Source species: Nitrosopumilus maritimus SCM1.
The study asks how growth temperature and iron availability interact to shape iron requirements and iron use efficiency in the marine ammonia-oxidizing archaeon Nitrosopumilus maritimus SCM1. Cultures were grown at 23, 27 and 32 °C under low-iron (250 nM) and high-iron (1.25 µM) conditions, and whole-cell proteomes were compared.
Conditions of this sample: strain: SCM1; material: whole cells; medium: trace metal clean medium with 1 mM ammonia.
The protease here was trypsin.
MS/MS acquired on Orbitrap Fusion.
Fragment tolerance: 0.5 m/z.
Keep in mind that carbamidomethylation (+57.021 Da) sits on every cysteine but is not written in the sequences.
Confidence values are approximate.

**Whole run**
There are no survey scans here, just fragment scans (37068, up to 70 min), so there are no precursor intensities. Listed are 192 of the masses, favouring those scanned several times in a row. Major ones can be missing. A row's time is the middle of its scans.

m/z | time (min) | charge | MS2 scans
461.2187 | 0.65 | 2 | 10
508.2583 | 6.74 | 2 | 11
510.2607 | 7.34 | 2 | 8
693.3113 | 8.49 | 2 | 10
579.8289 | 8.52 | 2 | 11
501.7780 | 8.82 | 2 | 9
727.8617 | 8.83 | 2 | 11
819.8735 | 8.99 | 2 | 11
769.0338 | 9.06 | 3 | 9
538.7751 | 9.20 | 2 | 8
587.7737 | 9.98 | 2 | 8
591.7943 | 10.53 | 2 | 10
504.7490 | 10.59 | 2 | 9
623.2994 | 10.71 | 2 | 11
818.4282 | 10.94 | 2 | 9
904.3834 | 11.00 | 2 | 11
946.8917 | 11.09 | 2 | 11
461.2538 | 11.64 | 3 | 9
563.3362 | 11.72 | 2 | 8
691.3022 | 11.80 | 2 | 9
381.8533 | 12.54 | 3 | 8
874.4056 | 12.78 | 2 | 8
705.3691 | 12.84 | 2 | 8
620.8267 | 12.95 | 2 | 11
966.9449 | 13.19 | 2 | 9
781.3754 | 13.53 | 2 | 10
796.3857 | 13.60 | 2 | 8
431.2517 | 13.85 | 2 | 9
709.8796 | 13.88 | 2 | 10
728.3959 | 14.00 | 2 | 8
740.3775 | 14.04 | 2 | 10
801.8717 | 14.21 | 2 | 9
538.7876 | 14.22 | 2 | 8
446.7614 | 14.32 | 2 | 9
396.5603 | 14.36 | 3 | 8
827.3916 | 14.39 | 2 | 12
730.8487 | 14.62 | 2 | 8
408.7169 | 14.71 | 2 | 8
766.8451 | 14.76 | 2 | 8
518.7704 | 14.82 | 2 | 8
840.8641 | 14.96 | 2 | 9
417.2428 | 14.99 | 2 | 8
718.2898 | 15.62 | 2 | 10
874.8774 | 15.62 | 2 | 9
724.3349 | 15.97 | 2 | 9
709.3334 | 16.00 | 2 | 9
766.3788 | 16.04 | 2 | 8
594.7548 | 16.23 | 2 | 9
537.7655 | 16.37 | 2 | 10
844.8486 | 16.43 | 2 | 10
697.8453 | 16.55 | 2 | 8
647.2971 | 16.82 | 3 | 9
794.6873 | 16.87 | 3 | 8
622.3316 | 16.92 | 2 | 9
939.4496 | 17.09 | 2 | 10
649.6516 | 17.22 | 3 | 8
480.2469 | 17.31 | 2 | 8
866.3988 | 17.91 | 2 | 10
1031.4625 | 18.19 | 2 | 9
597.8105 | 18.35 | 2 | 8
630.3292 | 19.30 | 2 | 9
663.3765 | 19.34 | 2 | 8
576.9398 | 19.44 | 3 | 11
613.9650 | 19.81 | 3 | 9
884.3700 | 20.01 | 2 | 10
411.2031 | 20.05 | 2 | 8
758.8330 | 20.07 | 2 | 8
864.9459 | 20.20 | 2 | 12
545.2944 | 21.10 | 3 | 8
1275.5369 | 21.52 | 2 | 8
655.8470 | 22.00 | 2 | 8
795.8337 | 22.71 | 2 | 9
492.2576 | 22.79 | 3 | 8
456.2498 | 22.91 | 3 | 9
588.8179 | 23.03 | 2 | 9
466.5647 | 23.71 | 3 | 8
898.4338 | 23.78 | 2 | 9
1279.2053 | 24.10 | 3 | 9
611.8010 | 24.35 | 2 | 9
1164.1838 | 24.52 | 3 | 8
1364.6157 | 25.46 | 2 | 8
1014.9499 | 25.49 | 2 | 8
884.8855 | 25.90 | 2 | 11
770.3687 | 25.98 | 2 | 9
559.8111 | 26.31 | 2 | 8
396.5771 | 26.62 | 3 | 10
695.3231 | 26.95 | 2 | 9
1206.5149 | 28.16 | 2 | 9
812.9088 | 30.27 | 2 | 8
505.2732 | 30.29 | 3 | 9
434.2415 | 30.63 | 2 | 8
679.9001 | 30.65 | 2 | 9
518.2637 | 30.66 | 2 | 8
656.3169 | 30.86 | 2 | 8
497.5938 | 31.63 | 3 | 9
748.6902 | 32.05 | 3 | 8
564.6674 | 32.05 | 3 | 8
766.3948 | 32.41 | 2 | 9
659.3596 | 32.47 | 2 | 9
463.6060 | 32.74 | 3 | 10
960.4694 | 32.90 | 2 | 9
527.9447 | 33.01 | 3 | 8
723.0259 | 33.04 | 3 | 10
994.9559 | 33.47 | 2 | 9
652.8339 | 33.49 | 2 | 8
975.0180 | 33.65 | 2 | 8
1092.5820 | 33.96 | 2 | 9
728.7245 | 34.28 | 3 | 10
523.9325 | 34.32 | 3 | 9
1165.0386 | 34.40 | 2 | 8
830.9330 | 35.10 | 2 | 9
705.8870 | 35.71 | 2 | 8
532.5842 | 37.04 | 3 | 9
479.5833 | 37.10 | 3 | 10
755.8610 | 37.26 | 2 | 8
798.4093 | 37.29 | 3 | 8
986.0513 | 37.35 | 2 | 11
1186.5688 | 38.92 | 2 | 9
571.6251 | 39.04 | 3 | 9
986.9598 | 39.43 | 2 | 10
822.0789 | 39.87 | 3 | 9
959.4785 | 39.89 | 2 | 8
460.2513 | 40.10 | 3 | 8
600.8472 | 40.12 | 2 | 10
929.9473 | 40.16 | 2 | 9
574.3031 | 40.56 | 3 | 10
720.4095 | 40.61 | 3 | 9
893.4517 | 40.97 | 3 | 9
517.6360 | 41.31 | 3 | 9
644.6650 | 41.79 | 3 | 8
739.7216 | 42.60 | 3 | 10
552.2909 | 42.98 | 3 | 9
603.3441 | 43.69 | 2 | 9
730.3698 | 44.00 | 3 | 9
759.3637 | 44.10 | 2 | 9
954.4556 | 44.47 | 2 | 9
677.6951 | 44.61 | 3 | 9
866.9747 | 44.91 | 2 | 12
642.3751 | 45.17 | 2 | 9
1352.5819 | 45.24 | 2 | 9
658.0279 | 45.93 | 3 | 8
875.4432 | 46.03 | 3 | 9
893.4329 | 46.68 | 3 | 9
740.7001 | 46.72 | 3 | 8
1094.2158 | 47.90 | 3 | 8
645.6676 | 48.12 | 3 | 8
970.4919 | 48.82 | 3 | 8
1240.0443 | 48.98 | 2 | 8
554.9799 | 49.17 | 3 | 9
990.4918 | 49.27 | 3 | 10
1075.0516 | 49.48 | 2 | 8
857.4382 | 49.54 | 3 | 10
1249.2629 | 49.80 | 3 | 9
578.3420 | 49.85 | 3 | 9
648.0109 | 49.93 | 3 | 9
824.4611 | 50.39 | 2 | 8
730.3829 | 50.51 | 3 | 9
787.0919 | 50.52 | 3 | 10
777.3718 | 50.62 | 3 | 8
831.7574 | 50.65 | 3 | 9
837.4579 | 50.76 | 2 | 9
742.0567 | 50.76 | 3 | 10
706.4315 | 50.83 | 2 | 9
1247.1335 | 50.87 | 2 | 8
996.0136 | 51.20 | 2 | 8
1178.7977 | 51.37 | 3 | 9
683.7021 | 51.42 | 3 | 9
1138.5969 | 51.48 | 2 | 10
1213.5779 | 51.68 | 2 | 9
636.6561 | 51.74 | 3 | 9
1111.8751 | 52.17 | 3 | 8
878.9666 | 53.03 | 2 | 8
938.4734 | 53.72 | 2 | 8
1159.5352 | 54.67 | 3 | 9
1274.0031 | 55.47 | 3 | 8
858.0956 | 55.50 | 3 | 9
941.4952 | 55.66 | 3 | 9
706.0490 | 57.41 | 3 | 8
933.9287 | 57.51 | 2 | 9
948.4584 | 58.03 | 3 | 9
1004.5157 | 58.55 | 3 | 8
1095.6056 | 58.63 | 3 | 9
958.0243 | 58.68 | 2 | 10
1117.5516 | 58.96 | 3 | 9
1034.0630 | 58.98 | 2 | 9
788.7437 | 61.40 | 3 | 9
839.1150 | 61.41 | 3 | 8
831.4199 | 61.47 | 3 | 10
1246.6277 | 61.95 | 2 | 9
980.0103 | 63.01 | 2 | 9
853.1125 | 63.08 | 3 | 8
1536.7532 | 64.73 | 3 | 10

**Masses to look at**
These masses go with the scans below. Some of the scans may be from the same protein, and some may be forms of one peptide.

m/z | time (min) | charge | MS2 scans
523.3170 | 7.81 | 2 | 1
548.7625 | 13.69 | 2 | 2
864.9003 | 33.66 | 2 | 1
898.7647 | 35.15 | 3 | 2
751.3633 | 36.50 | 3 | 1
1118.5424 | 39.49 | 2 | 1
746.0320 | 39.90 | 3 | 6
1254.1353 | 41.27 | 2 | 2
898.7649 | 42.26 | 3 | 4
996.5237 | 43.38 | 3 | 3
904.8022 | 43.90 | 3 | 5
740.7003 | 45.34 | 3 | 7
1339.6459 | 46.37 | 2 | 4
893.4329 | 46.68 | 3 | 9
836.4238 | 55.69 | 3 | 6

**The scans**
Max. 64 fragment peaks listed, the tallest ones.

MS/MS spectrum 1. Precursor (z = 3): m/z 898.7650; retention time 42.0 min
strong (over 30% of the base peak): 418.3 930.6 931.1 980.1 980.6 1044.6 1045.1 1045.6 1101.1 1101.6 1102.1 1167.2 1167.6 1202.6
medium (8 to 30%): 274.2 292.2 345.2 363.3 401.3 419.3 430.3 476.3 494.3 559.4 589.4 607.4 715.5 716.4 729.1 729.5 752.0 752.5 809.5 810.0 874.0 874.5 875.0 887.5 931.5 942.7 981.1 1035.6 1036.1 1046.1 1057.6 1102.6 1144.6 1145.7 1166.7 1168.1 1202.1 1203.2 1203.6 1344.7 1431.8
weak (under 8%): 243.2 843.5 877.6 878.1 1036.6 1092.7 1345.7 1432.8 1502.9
Proposed sequence: GSM[+15.9949]AMIEVLEDASSLSDVQRPSNNK
ID confidence: firm, 99%
What each peak is: 559.4: y5; 715.5: y6; 843.5: y7; 942.7: y8; 1057.6: y9; 1144.6: y10; 1344.7: y12; 1431.8: y13; 716.4: y13 2+; 1502.9: y14; 752.0: y14 2+; 809.5: y15 2+; 874.0: y16 2+; 930.6: y17 2+; 980.1: y18 2+; 1044.6: y19 2+; 1101.1: y20 2+; 1166.7: y21 2+; 1202.1: y22 2+; 292.2: b3; 363.3: b4; 494.3: b5; 607.4: b6; 418.3: b8 2+; 243.2: y2-H2O; 1035.6: y19-H2O 2+; 274.2: b3-H2O; 345.2: b4-H2O; 476.3: b5-H2O; 589.4: b6-H2O; 1145.7: y10 13C; 1345.7: y12 13C; 1432.8: y13 13C

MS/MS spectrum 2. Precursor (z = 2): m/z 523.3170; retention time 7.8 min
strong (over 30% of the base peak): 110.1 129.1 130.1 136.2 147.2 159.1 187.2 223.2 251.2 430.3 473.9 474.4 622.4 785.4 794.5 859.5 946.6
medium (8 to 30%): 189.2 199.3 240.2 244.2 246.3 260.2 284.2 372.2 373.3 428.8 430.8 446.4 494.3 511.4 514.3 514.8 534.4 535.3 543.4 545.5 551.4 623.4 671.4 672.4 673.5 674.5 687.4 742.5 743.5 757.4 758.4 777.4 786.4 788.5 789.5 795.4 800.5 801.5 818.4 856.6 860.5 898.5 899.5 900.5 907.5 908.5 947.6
Proposed sequence: VSADKVSIVK
ID confidence: firm, 99%
What each peak is: 147.2: y1; 246.3: y2; 446.4: y4; 545.5: y5; 673.5: y6; 788.5: y7; 859.5: y8; 430.3: y8 2+; 946.6: y9; 473.9: y9 2+; 187.2: b2; 251.2: b5 2+; 687.4: b7; 800.5: b8; 899.5: b9; 129.1: y1-H2O; 240.2: b3-H2O; 159.1: a2; 514.3: p-H2O 2+; 674.5: y6 13C; 789.5: y7 13C; 801.5: b8 13C; 860.5: y8 13C; 900.5: b9 13C; 947.6: y9 13C

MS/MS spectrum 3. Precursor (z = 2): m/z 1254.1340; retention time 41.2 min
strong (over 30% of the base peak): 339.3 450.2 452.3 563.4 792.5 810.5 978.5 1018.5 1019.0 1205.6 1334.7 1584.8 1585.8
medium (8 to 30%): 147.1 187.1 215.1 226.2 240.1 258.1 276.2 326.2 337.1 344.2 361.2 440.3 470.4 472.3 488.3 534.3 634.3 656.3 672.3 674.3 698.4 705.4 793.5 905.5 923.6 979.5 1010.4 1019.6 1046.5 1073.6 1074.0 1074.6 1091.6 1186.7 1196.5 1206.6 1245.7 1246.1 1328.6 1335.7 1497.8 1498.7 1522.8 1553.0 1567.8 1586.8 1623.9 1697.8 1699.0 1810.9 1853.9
Proposed sequence: TLEQPQLISYENLGESAAISSEK
ID confidence: firm, 99%
What each peak is: 147.1: y1; 276.2: y2; 450.2: y4; 563.4: y5; 634.3: y6; 705.4: y7; 792.5: y8; 978.5: y10; 1091.6: y11; 1205.6: y12; 1334.7: y13; 1497.8: y14; 1584.8: y15; 1697.8: y16; 1810.9: y17; 1018.5: y19 2+; 215.1: b2; 344.2: b3; 472.3: b4; 810.5: b7; 923.6: b8; 258.1: y2-H2O; 1567.8: y15-NH3; 326.2: b3-H2O; 905.5: b8-H2O; 187.1: a2; 1073.6: y11-H2O or y20-H2O 2+; 979.5: y10 13C; 1206.6: y12 13C; 1335.7: y13 13C; 1498.7: y14 13C; 1585.8: y15 13C; 1699.0: y16 13C

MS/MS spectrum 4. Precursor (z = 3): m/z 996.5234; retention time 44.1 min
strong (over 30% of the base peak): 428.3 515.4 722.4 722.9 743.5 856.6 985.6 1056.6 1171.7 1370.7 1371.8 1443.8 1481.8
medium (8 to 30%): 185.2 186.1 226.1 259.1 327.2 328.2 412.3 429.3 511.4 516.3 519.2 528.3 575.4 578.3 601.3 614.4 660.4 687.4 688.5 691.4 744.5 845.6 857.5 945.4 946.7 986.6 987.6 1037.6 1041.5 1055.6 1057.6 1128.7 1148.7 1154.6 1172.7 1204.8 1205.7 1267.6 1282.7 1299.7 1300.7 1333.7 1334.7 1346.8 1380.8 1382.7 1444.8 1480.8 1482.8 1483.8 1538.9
Proposed sequence: FKNPNPQTLSYTLIAQDAEIEVSPGVR
ID confidence: good, 90%
What each peak is: 428.3: y4; 515.4: y5; 614.4: y6; 743.5: y7; 856.6: y8; 985.6: y9; 1056.6: y10; 1171.7: y11; 1299.7: y12; 1370.7: y13; 1483.8: y14; 601.3: b5; 1154.6: y11-NH3; 1282.7: y12-NH3; 429.3: y4 13C; 516.3: y5 13C; 857.5: y8 13C; 986.6: y9 13C; 1057.6: y10 13C; 1172.7: y11 13C; 1300.7: y12 13C; 1371.8: y13 13C

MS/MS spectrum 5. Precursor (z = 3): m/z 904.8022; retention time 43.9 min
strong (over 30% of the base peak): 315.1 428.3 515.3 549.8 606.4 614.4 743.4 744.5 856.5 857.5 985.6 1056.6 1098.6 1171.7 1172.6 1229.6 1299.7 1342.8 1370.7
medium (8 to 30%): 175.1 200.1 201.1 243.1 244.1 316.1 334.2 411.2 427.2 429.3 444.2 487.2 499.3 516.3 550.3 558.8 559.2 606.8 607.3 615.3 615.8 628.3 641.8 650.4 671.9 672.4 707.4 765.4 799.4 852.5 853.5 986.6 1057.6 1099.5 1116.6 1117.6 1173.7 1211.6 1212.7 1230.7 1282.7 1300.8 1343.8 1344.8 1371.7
Relative to scan 4, this peptide measures about 275.16 Da lighter. The peaks in common include scan 4's y4, y5, y6, y7, y8, y10, y11 and y13.
Proposed sequence: NPNPQTLSYTLIAQDAEIEVSPGVR
ID confidence: firm, 98%
What each peak is: 175.1: y1; 428.3: y4; 515.3: y5; 614.4: y6; 743.4: y7; 856.5: y8; 1056.6: y10; 1171.7: y11; 650.4: y12 2+; 1370.7: y13; 765.4: b7; 852.5: b8; 1116.6: b10; 558.8: b10 2+; 1229.6: b11; 1342.8: b12; 671.9: b12 2+; 707.4: b13 2+; 1282.7: y12-NH3; 1098.6: b10-H2O; 1212.7: b11-NH3; 985.6: y9 or b18 2+; 1299.7: y12 or y24 2+; 429.3: y4 13C; 516.3: y5 13C; 615.3: y6 13C; 744.5: y7 13C; 853.5: b8 13C; 857.5: y8 13C; 1057.6: y10 13C; 1117.6: b10 13C; 1172.6: y11 13C; 1230.7: b11 13C; 1343.8: b12 13C; 1371.7: y13 13C

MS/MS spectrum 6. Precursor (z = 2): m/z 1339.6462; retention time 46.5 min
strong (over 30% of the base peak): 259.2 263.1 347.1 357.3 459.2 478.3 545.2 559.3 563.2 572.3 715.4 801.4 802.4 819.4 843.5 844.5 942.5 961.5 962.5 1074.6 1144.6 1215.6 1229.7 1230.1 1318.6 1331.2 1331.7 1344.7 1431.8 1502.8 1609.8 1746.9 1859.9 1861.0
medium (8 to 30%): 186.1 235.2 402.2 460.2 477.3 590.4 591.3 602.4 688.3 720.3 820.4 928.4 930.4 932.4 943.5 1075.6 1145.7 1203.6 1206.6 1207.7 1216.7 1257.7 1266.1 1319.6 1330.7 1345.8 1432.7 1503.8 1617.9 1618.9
Relative to scan 1, the neutral mass is about 16.00 Da lighter. Recurring here: scan 1's y6, y7, y8, y10, y12, y13, y14 and y17 2+. Moved by the same mass: scan 1's b4 to 347.1, b5 to 478.3, b6 to 591.3.
Proposed sequence: GSMAMIEVLEDASSLSDVQRPSNNK
ID confidence: firm, 99%
What each peak is: 559.3: y5; 715.4: y6; 843.5: y7; 942.5: y8; 1144.6: y10; 1257.7: y11; 1344.7: y12; 1431.8: y13; 1502.8: y14; 1617.9: y15; 1746.9: y16; 1859.9: y17; 930.4: y17 2+; 347.1: b4; 478.3: b5; 591.3: b6; 720.3: b7; 819.4: b8; 932.4: b9; 357.3: y3-H2O; 801.4: b8-H2O; 1330.7: p-H2O 2+; 802.4: b8-H2O 13C; 820.4: b8 13C; 943.5: y8 13C; 1145.7: y10 13C; 1345.8: y12 13C; 1432.7: y13 13C; 1503.8: y14 13C; 1618.9: y15 13C; 1861.0: y17 13C

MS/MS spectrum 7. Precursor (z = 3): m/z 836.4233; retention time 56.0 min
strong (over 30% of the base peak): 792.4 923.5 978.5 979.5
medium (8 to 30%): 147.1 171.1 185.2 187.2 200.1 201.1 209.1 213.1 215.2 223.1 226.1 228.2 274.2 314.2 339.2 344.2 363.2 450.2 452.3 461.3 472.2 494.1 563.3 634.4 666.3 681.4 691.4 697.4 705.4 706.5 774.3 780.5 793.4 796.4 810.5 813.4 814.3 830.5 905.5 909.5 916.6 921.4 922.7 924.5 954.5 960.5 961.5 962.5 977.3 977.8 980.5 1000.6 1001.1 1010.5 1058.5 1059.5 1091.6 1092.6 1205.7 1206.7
Same neutral mass as scan 3, in a different charge state, but 15 min later. Recurring here: scan 3's y4, y5, y6, y7, y8, y10, y11 and y12.
Proposed sequence: TLEQPQLISYENLGESAAISSEK
ID confidence: firm, 99%
What each peak is: 147.1: y1; 363.2: y3; 450.2: y4; 563.3: y5; 634.4: y6; 705.4: y7; 792.4: y8; 921.4: y9; 461.3: y9 2+; 978.5: y10; 1091.6: y11; 1205.7: y12; 215.2: b2; 344.2: b3; 472.2: b4; 697.4: b6; 810.5: b7; 923.5: b8; 1010.5: b9; 960.5: y10-H2O; 905.5: b8-H2O; 187.2: a2; 830.5: p-H2O 3+; 924.5: b8 13C; 979.5: y10 13C

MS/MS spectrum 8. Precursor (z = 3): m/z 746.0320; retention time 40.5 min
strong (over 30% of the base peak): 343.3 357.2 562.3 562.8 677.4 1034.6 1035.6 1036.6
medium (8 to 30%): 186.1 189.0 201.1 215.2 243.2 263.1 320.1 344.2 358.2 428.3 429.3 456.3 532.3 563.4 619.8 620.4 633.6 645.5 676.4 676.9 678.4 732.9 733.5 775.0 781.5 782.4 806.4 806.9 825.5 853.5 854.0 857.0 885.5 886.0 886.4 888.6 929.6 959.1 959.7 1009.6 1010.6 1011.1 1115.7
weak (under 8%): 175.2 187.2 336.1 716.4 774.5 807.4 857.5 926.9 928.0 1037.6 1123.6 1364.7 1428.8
Proposed sequence: MGMFGTM[+15.9949]IIDPAIRPMDPAR
ID confidence: firm, 99%
What each peak is: 175.2: y1; 343.3: y3; 1123.6: y10; 562.3: y10 2+; 619.8: y11 2+; 676.9: y12 2+; 732.9: y13 2+; 806.4: y14 2+; 857.0: y15 2+; 959.1: y17 2+; 189.0: b2; 320.1: b3; 1009.6: y9-NH3; 885.5: y16 2+ or b8

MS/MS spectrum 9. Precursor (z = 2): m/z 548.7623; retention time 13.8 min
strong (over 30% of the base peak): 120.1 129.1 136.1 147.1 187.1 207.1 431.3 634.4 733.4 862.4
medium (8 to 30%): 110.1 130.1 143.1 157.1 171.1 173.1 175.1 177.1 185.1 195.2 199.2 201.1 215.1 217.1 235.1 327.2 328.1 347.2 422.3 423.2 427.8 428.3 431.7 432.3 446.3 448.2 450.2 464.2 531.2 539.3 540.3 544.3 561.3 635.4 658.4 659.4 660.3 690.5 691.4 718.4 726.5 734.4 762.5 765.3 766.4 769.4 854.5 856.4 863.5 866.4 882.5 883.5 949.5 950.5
Proposed sequence: FSEGDDVTVK
ID confidence: firm, 99%
What each peak is: 147.1: y1; 347.2: y3; 446.3: y4; 561.3: y5; 733.4: y7; 862.4: y8; 431.7: y8 2+; 949.5: y9; 235.1: b2; 950.5: b9; 129.1: y1-H2O; 428.3: y4-H2O; 544.3: y5-NH3; 217.1: b2-H2O; 207.1: a2; 734.4: y7 13C; 863.5: y8 13C

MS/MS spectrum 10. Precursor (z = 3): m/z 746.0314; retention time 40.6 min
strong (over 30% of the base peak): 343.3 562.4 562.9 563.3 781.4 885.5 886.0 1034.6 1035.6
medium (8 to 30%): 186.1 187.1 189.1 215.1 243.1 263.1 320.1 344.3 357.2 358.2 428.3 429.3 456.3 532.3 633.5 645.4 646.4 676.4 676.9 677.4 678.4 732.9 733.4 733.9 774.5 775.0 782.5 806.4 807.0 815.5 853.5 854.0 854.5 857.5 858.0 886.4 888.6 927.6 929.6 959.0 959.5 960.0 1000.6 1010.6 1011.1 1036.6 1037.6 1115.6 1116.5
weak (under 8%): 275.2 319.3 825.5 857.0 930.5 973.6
The same precursor as scan 8 and at about the same time. Shared peaks include scan 8's b3, y3, y10 2+, y12 2+, y13 2+, y14 2+, y15 2+ and y17 2+.
Proposed sequence: MGMFGTM[+15.9949]IIDPAIRPMDPAR
ID confidence: good, 90%
What each peak is: 343.3: y3; 562.4: y10 2+; 676.4: y12 2+; 733.4: y13 2+; 806.4: y14 2+; 857.0: y15 2+; 959.0: y17 2+; 189.1: b2; 320.1: b3; 825.5: y7-NH3; 815.5: b15-H2O 2+; 885.5: y16 2+ or b8

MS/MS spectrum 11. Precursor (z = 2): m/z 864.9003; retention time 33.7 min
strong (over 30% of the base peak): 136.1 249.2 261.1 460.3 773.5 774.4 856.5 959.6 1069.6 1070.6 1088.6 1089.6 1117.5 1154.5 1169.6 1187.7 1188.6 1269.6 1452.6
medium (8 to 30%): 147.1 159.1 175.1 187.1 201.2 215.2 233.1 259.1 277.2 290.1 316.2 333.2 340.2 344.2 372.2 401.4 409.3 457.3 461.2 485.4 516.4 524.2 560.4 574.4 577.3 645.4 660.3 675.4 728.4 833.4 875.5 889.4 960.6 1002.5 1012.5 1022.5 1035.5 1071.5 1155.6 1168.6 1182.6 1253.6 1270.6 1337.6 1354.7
Proposed sequence: GSYSM[+15.9949]VEWQEDLIR
ID confidence: firm, 99%
What each peak is: 175.1: y1; 401.4: y3; 516.4: y4; 645.4: y5; 773.5: y6; 959.6: y7; 1088.6: y8; 1187.7: y9; 290.1: b3-H2O; 524.2: b5-H2O; 136.1: immonium Y; 159.1: immonium W; 774.4: y6 13C; 960.6: y7 13C; 1089.6: y8 13C; 1188.6: y9 13C

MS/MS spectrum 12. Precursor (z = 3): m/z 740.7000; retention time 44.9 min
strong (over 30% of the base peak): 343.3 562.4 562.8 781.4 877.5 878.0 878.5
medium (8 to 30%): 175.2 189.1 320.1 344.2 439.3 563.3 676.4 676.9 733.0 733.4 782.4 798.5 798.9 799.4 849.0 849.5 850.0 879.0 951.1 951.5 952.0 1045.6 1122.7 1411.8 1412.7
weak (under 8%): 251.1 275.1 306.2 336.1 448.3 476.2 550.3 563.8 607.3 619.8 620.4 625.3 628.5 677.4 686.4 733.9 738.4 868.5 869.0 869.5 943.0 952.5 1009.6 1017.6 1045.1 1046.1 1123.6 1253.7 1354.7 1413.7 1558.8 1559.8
Against scan 10, the neutral mass is about 15.99 Da lighter. The peaks in common include scan 10's b2, b3, y3, y10 2+, y12 2+ and y13 2+. Moved by the same mass, divided by the ion's charge: that scan's y14 2+ to 798.5, y15 2+ to 849.0, y17 2+ to 951.1.
Proposed sequence: MGMFGTMIIDPAIRPMDPAR
ID confidence: firm, 99%
What each peak is: 175.2: y1; 343.3: y3; 686.4: y6; 562.4: y10 2+; 619.8: y11 2+; 676.4: y12 2+; 733.0: y13 2+; 798.5: y14 2+; 849.0: y15 2+; 877.5: y16 2+; 951.1: y17 2+; 1045.1: y19 2+; 189.1: b2; 320.1: b3; 625.3: b6; 1009.6: y9-NH3; 868.5: y16-H2O 2+; 607.3: b6-H2O; 738.4: b7-H2O; 439.3: a4

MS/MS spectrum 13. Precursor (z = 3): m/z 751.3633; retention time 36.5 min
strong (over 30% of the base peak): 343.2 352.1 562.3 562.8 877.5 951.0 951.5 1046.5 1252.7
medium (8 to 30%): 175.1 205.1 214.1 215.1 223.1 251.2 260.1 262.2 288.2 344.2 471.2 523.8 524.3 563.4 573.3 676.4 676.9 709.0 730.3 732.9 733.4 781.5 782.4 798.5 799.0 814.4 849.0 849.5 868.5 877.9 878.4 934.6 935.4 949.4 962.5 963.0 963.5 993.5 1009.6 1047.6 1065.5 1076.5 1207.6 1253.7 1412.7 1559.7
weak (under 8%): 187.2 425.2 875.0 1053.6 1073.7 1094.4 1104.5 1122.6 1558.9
Relative to scan 8, the neutral mass is about 15.99 Da heavier. The peaks in common include scan 8's y1, y3, y10 2+, y12 2+ and y13 2+. Moved by the same mass: that scan's b2 to 205.1.
Proposed sequence: M[+15.9949]GM[+15.9949]FGTMIIDPAIRPMDPAR
ID confidence: firm, 99%
What each peak is: 175.1: y1; 343.2: y3; 562.3: y10 2+; 676.4: y12 2+; 733.4: y13 2+; 798.5: y14 2+; 849.0: y15 2+; 877.5: y16 2+; 951.0: y17 2+; 205.1: b2; 352.1: b3; 1009.6: y9-NH3; 868.5: y16-H2O 2+; 187.2: b2-H2O; 471.2: a4

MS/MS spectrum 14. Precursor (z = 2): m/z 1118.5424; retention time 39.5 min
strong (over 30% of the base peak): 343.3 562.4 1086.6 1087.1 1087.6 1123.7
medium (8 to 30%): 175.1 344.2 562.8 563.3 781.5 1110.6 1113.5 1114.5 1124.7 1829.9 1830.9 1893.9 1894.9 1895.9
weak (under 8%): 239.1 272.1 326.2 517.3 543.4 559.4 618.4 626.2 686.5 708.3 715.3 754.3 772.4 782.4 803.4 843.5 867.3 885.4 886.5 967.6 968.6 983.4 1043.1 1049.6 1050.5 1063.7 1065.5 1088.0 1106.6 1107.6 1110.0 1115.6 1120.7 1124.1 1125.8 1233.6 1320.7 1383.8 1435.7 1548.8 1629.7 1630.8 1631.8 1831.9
The same neutral mass as scan 8, in a different charge state. A modification may sit on another residue here, which would move the fragments between the two sites. Recurring here: that scan's y1, y3, y10 and y10 2+.
Proposed sequence: M[+15.9949]GMFGTMIIDPAIRPMDPAR
ID confidence: tentative, 55%
Other contenders: MGM[+15.9949]FGTMIIDPAIRPMDPAR (speculative, 25%); MGMFGTM[+15.9949]IIDPAIRPMDPAR (speculative, 10%)
These differ only in where the modification sits.
What each peak is, assuming the first: 175.1: y1; 343.3: y3; 686.5: y6; 1123.7: y10; 562.4: y10 2+; 772.4: b7; 885.4: b8; 1113.5: b10; 1893.9: b17; 326.2: y3-NH3; 1106.6: y10-NH3; 754.3: b7-H2O; 867.3: b8-H2O; 1629.7: b15-H2O; 1630.8: b15-NH3; 886.5: b8 13C; 1114.5: b10 13C; 1631.8: b15-NH3 13C

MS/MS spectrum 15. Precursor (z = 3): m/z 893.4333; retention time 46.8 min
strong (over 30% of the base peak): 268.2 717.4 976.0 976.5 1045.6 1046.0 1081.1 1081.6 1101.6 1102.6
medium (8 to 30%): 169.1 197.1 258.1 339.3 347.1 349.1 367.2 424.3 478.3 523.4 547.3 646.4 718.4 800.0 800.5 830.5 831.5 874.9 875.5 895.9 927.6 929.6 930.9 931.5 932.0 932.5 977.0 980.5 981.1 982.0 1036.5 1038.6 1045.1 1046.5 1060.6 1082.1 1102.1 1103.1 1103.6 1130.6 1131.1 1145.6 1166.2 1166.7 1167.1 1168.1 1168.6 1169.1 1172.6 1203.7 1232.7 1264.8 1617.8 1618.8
Compared with scan 1, this peptide measures about 16.00 Da lighter. Shared peaks include that scan's y17 2+ and y21 2+. Moved by the same mass: that scan's b4 to 347.1.
Proposed sequence: GSMAMIEVLEDASSLSDVQRPSNNK
ID confidence: good, 90%
What each peak is: 1617.8: y15; 930.9: y17 2+; 1166.7: y21 2+; 347.1: b4; 1060.6: b20 2+; 800.5: y15-H2O 2+; 258.1: b3-H2O; 478.3: b5 or y13 3+; 1618.8: y15 13C

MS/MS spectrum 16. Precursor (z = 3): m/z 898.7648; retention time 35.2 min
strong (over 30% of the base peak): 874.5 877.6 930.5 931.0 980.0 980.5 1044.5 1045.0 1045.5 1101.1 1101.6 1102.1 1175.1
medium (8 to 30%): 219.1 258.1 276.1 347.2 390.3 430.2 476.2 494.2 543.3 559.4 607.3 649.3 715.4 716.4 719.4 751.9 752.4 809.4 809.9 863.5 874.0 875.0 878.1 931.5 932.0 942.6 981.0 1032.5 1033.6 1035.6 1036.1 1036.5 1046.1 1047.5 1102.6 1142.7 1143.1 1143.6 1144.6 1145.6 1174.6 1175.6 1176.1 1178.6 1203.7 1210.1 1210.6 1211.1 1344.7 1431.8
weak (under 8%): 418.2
Same precursor as scan 1, but 7 min earlier. A modification may sit on another residue here, which would move the fragments between the two sites. Shared peaks include scan 1's y13 2+, y14 2+, y15 2+, y16 2+, y17 2+, y18 2+, y19 2+ and y20 2+.
Proposed sequence: GSMAM[+15.9949]IEVLEDASSLSDVQRPSNNK
ID confidence: firm, 99%
What each peak is: 559.4: y5; 715.4: y6; 942.6: y8; 1144.6: y10; 1344.7: y12; 1431.8: y13; 716.4: y13 2+; 751.9: y14 2+; 809.4: y15 2+; 874.0: y16 2+; 930.5: y17 2+; 980.0: y18 2+; 1044.5: y19 2+; 1101.1: y20 2+; 1210.1: y22 2+; 276.1: b3; 347.2: b4; 494.2: b5; 607.3: b6; 418.2: b8 2+; 719.4: b14 2+; 258.1: b3-H2O; 476.2: b5-H2O; 1174.6: y21 2+ or b11-H2O; 1145.6: y10 13C

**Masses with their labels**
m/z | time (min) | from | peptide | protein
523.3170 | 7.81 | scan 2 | VSADKVSIVK | Copper-containing nitrite reductase (A9A2L1)
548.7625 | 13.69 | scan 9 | FSEGDDVTVK | Copper-containing nitrite reductase (A9A2L1)
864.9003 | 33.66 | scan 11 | GSYSM[+15.9949]VEWQEDLIR | Copper-containing nitrite reductase (A9A2L1)
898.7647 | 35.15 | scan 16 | GSMAM[+15.9949]IEVLEDASSLSDVQRPSNNK | Copper-containing nitrite reductase (A9A2L1)
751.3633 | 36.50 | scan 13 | M[+15.9949]GM[+15.9949]FGTMIIDPAIRPMDPAR | Copper-containing nitrite reductase (A9A2L1)
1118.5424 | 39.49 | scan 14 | M[+15.9949]GMFGTMIIDPAIRPMDPAR (site uncertain) | Copper-containing nitrite reductase (A9A2L1)
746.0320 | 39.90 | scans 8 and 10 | MGMFGTM[+15.9949]IIDPAIRPMDPAR | Copper-containing nitrite reductase (A9A2L1)
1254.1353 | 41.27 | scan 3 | TLEQPQLISYENLGESAAISSEK | Copper-containing nitrite reductase (A9A2L1)
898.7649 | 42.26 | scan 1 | GSM[+15.9949]AMIEVLEDASSLSDVQRPSNNK | Copper-containing nitrite reductase (A9A2L1)
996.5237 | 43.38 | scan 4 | FKNPNPQTLSYTLIAQDAEIEVSPGVR | Copper-containing nitrite reductase (A9A2L1)
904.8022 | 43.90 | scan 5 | NPNPQTLSYTLIAQDAEIEVSPGVR | Copper-containing nitrite reductase (A9A2L1)
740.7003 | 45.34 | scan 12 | MGMFGTMIIDPAIRPMDPAR | Copper-containing nitrite reductase (A9A2L1)
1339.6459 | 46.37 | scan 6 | GSMAMIEVLEDASSLSDVQRPSNNK | Copper-containing nitrite reductase (A9A2L1)
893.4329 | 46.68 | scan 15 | GSMAMIEVLEDASSLSDVQRPSNNK | Copper-containing nitrite reductase (A9A2L1)
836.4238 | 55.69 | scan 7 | TLEQPQLISYENLGESAAISSEK | Copper-containing nitrite reductase (A9A2L1)

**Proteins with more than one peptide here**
- Scans 1, 2, 3, 4, 5, 6, 7, 8, 9, 10, 11, 12, 13, 14, 15 and 16: 8 peptides of Copper-containing nitrite reductase (Nmar_1354, A9A2L1). These scans cover residues 44-70, 87-96, 157-176 and 292-363 of its 444 residues.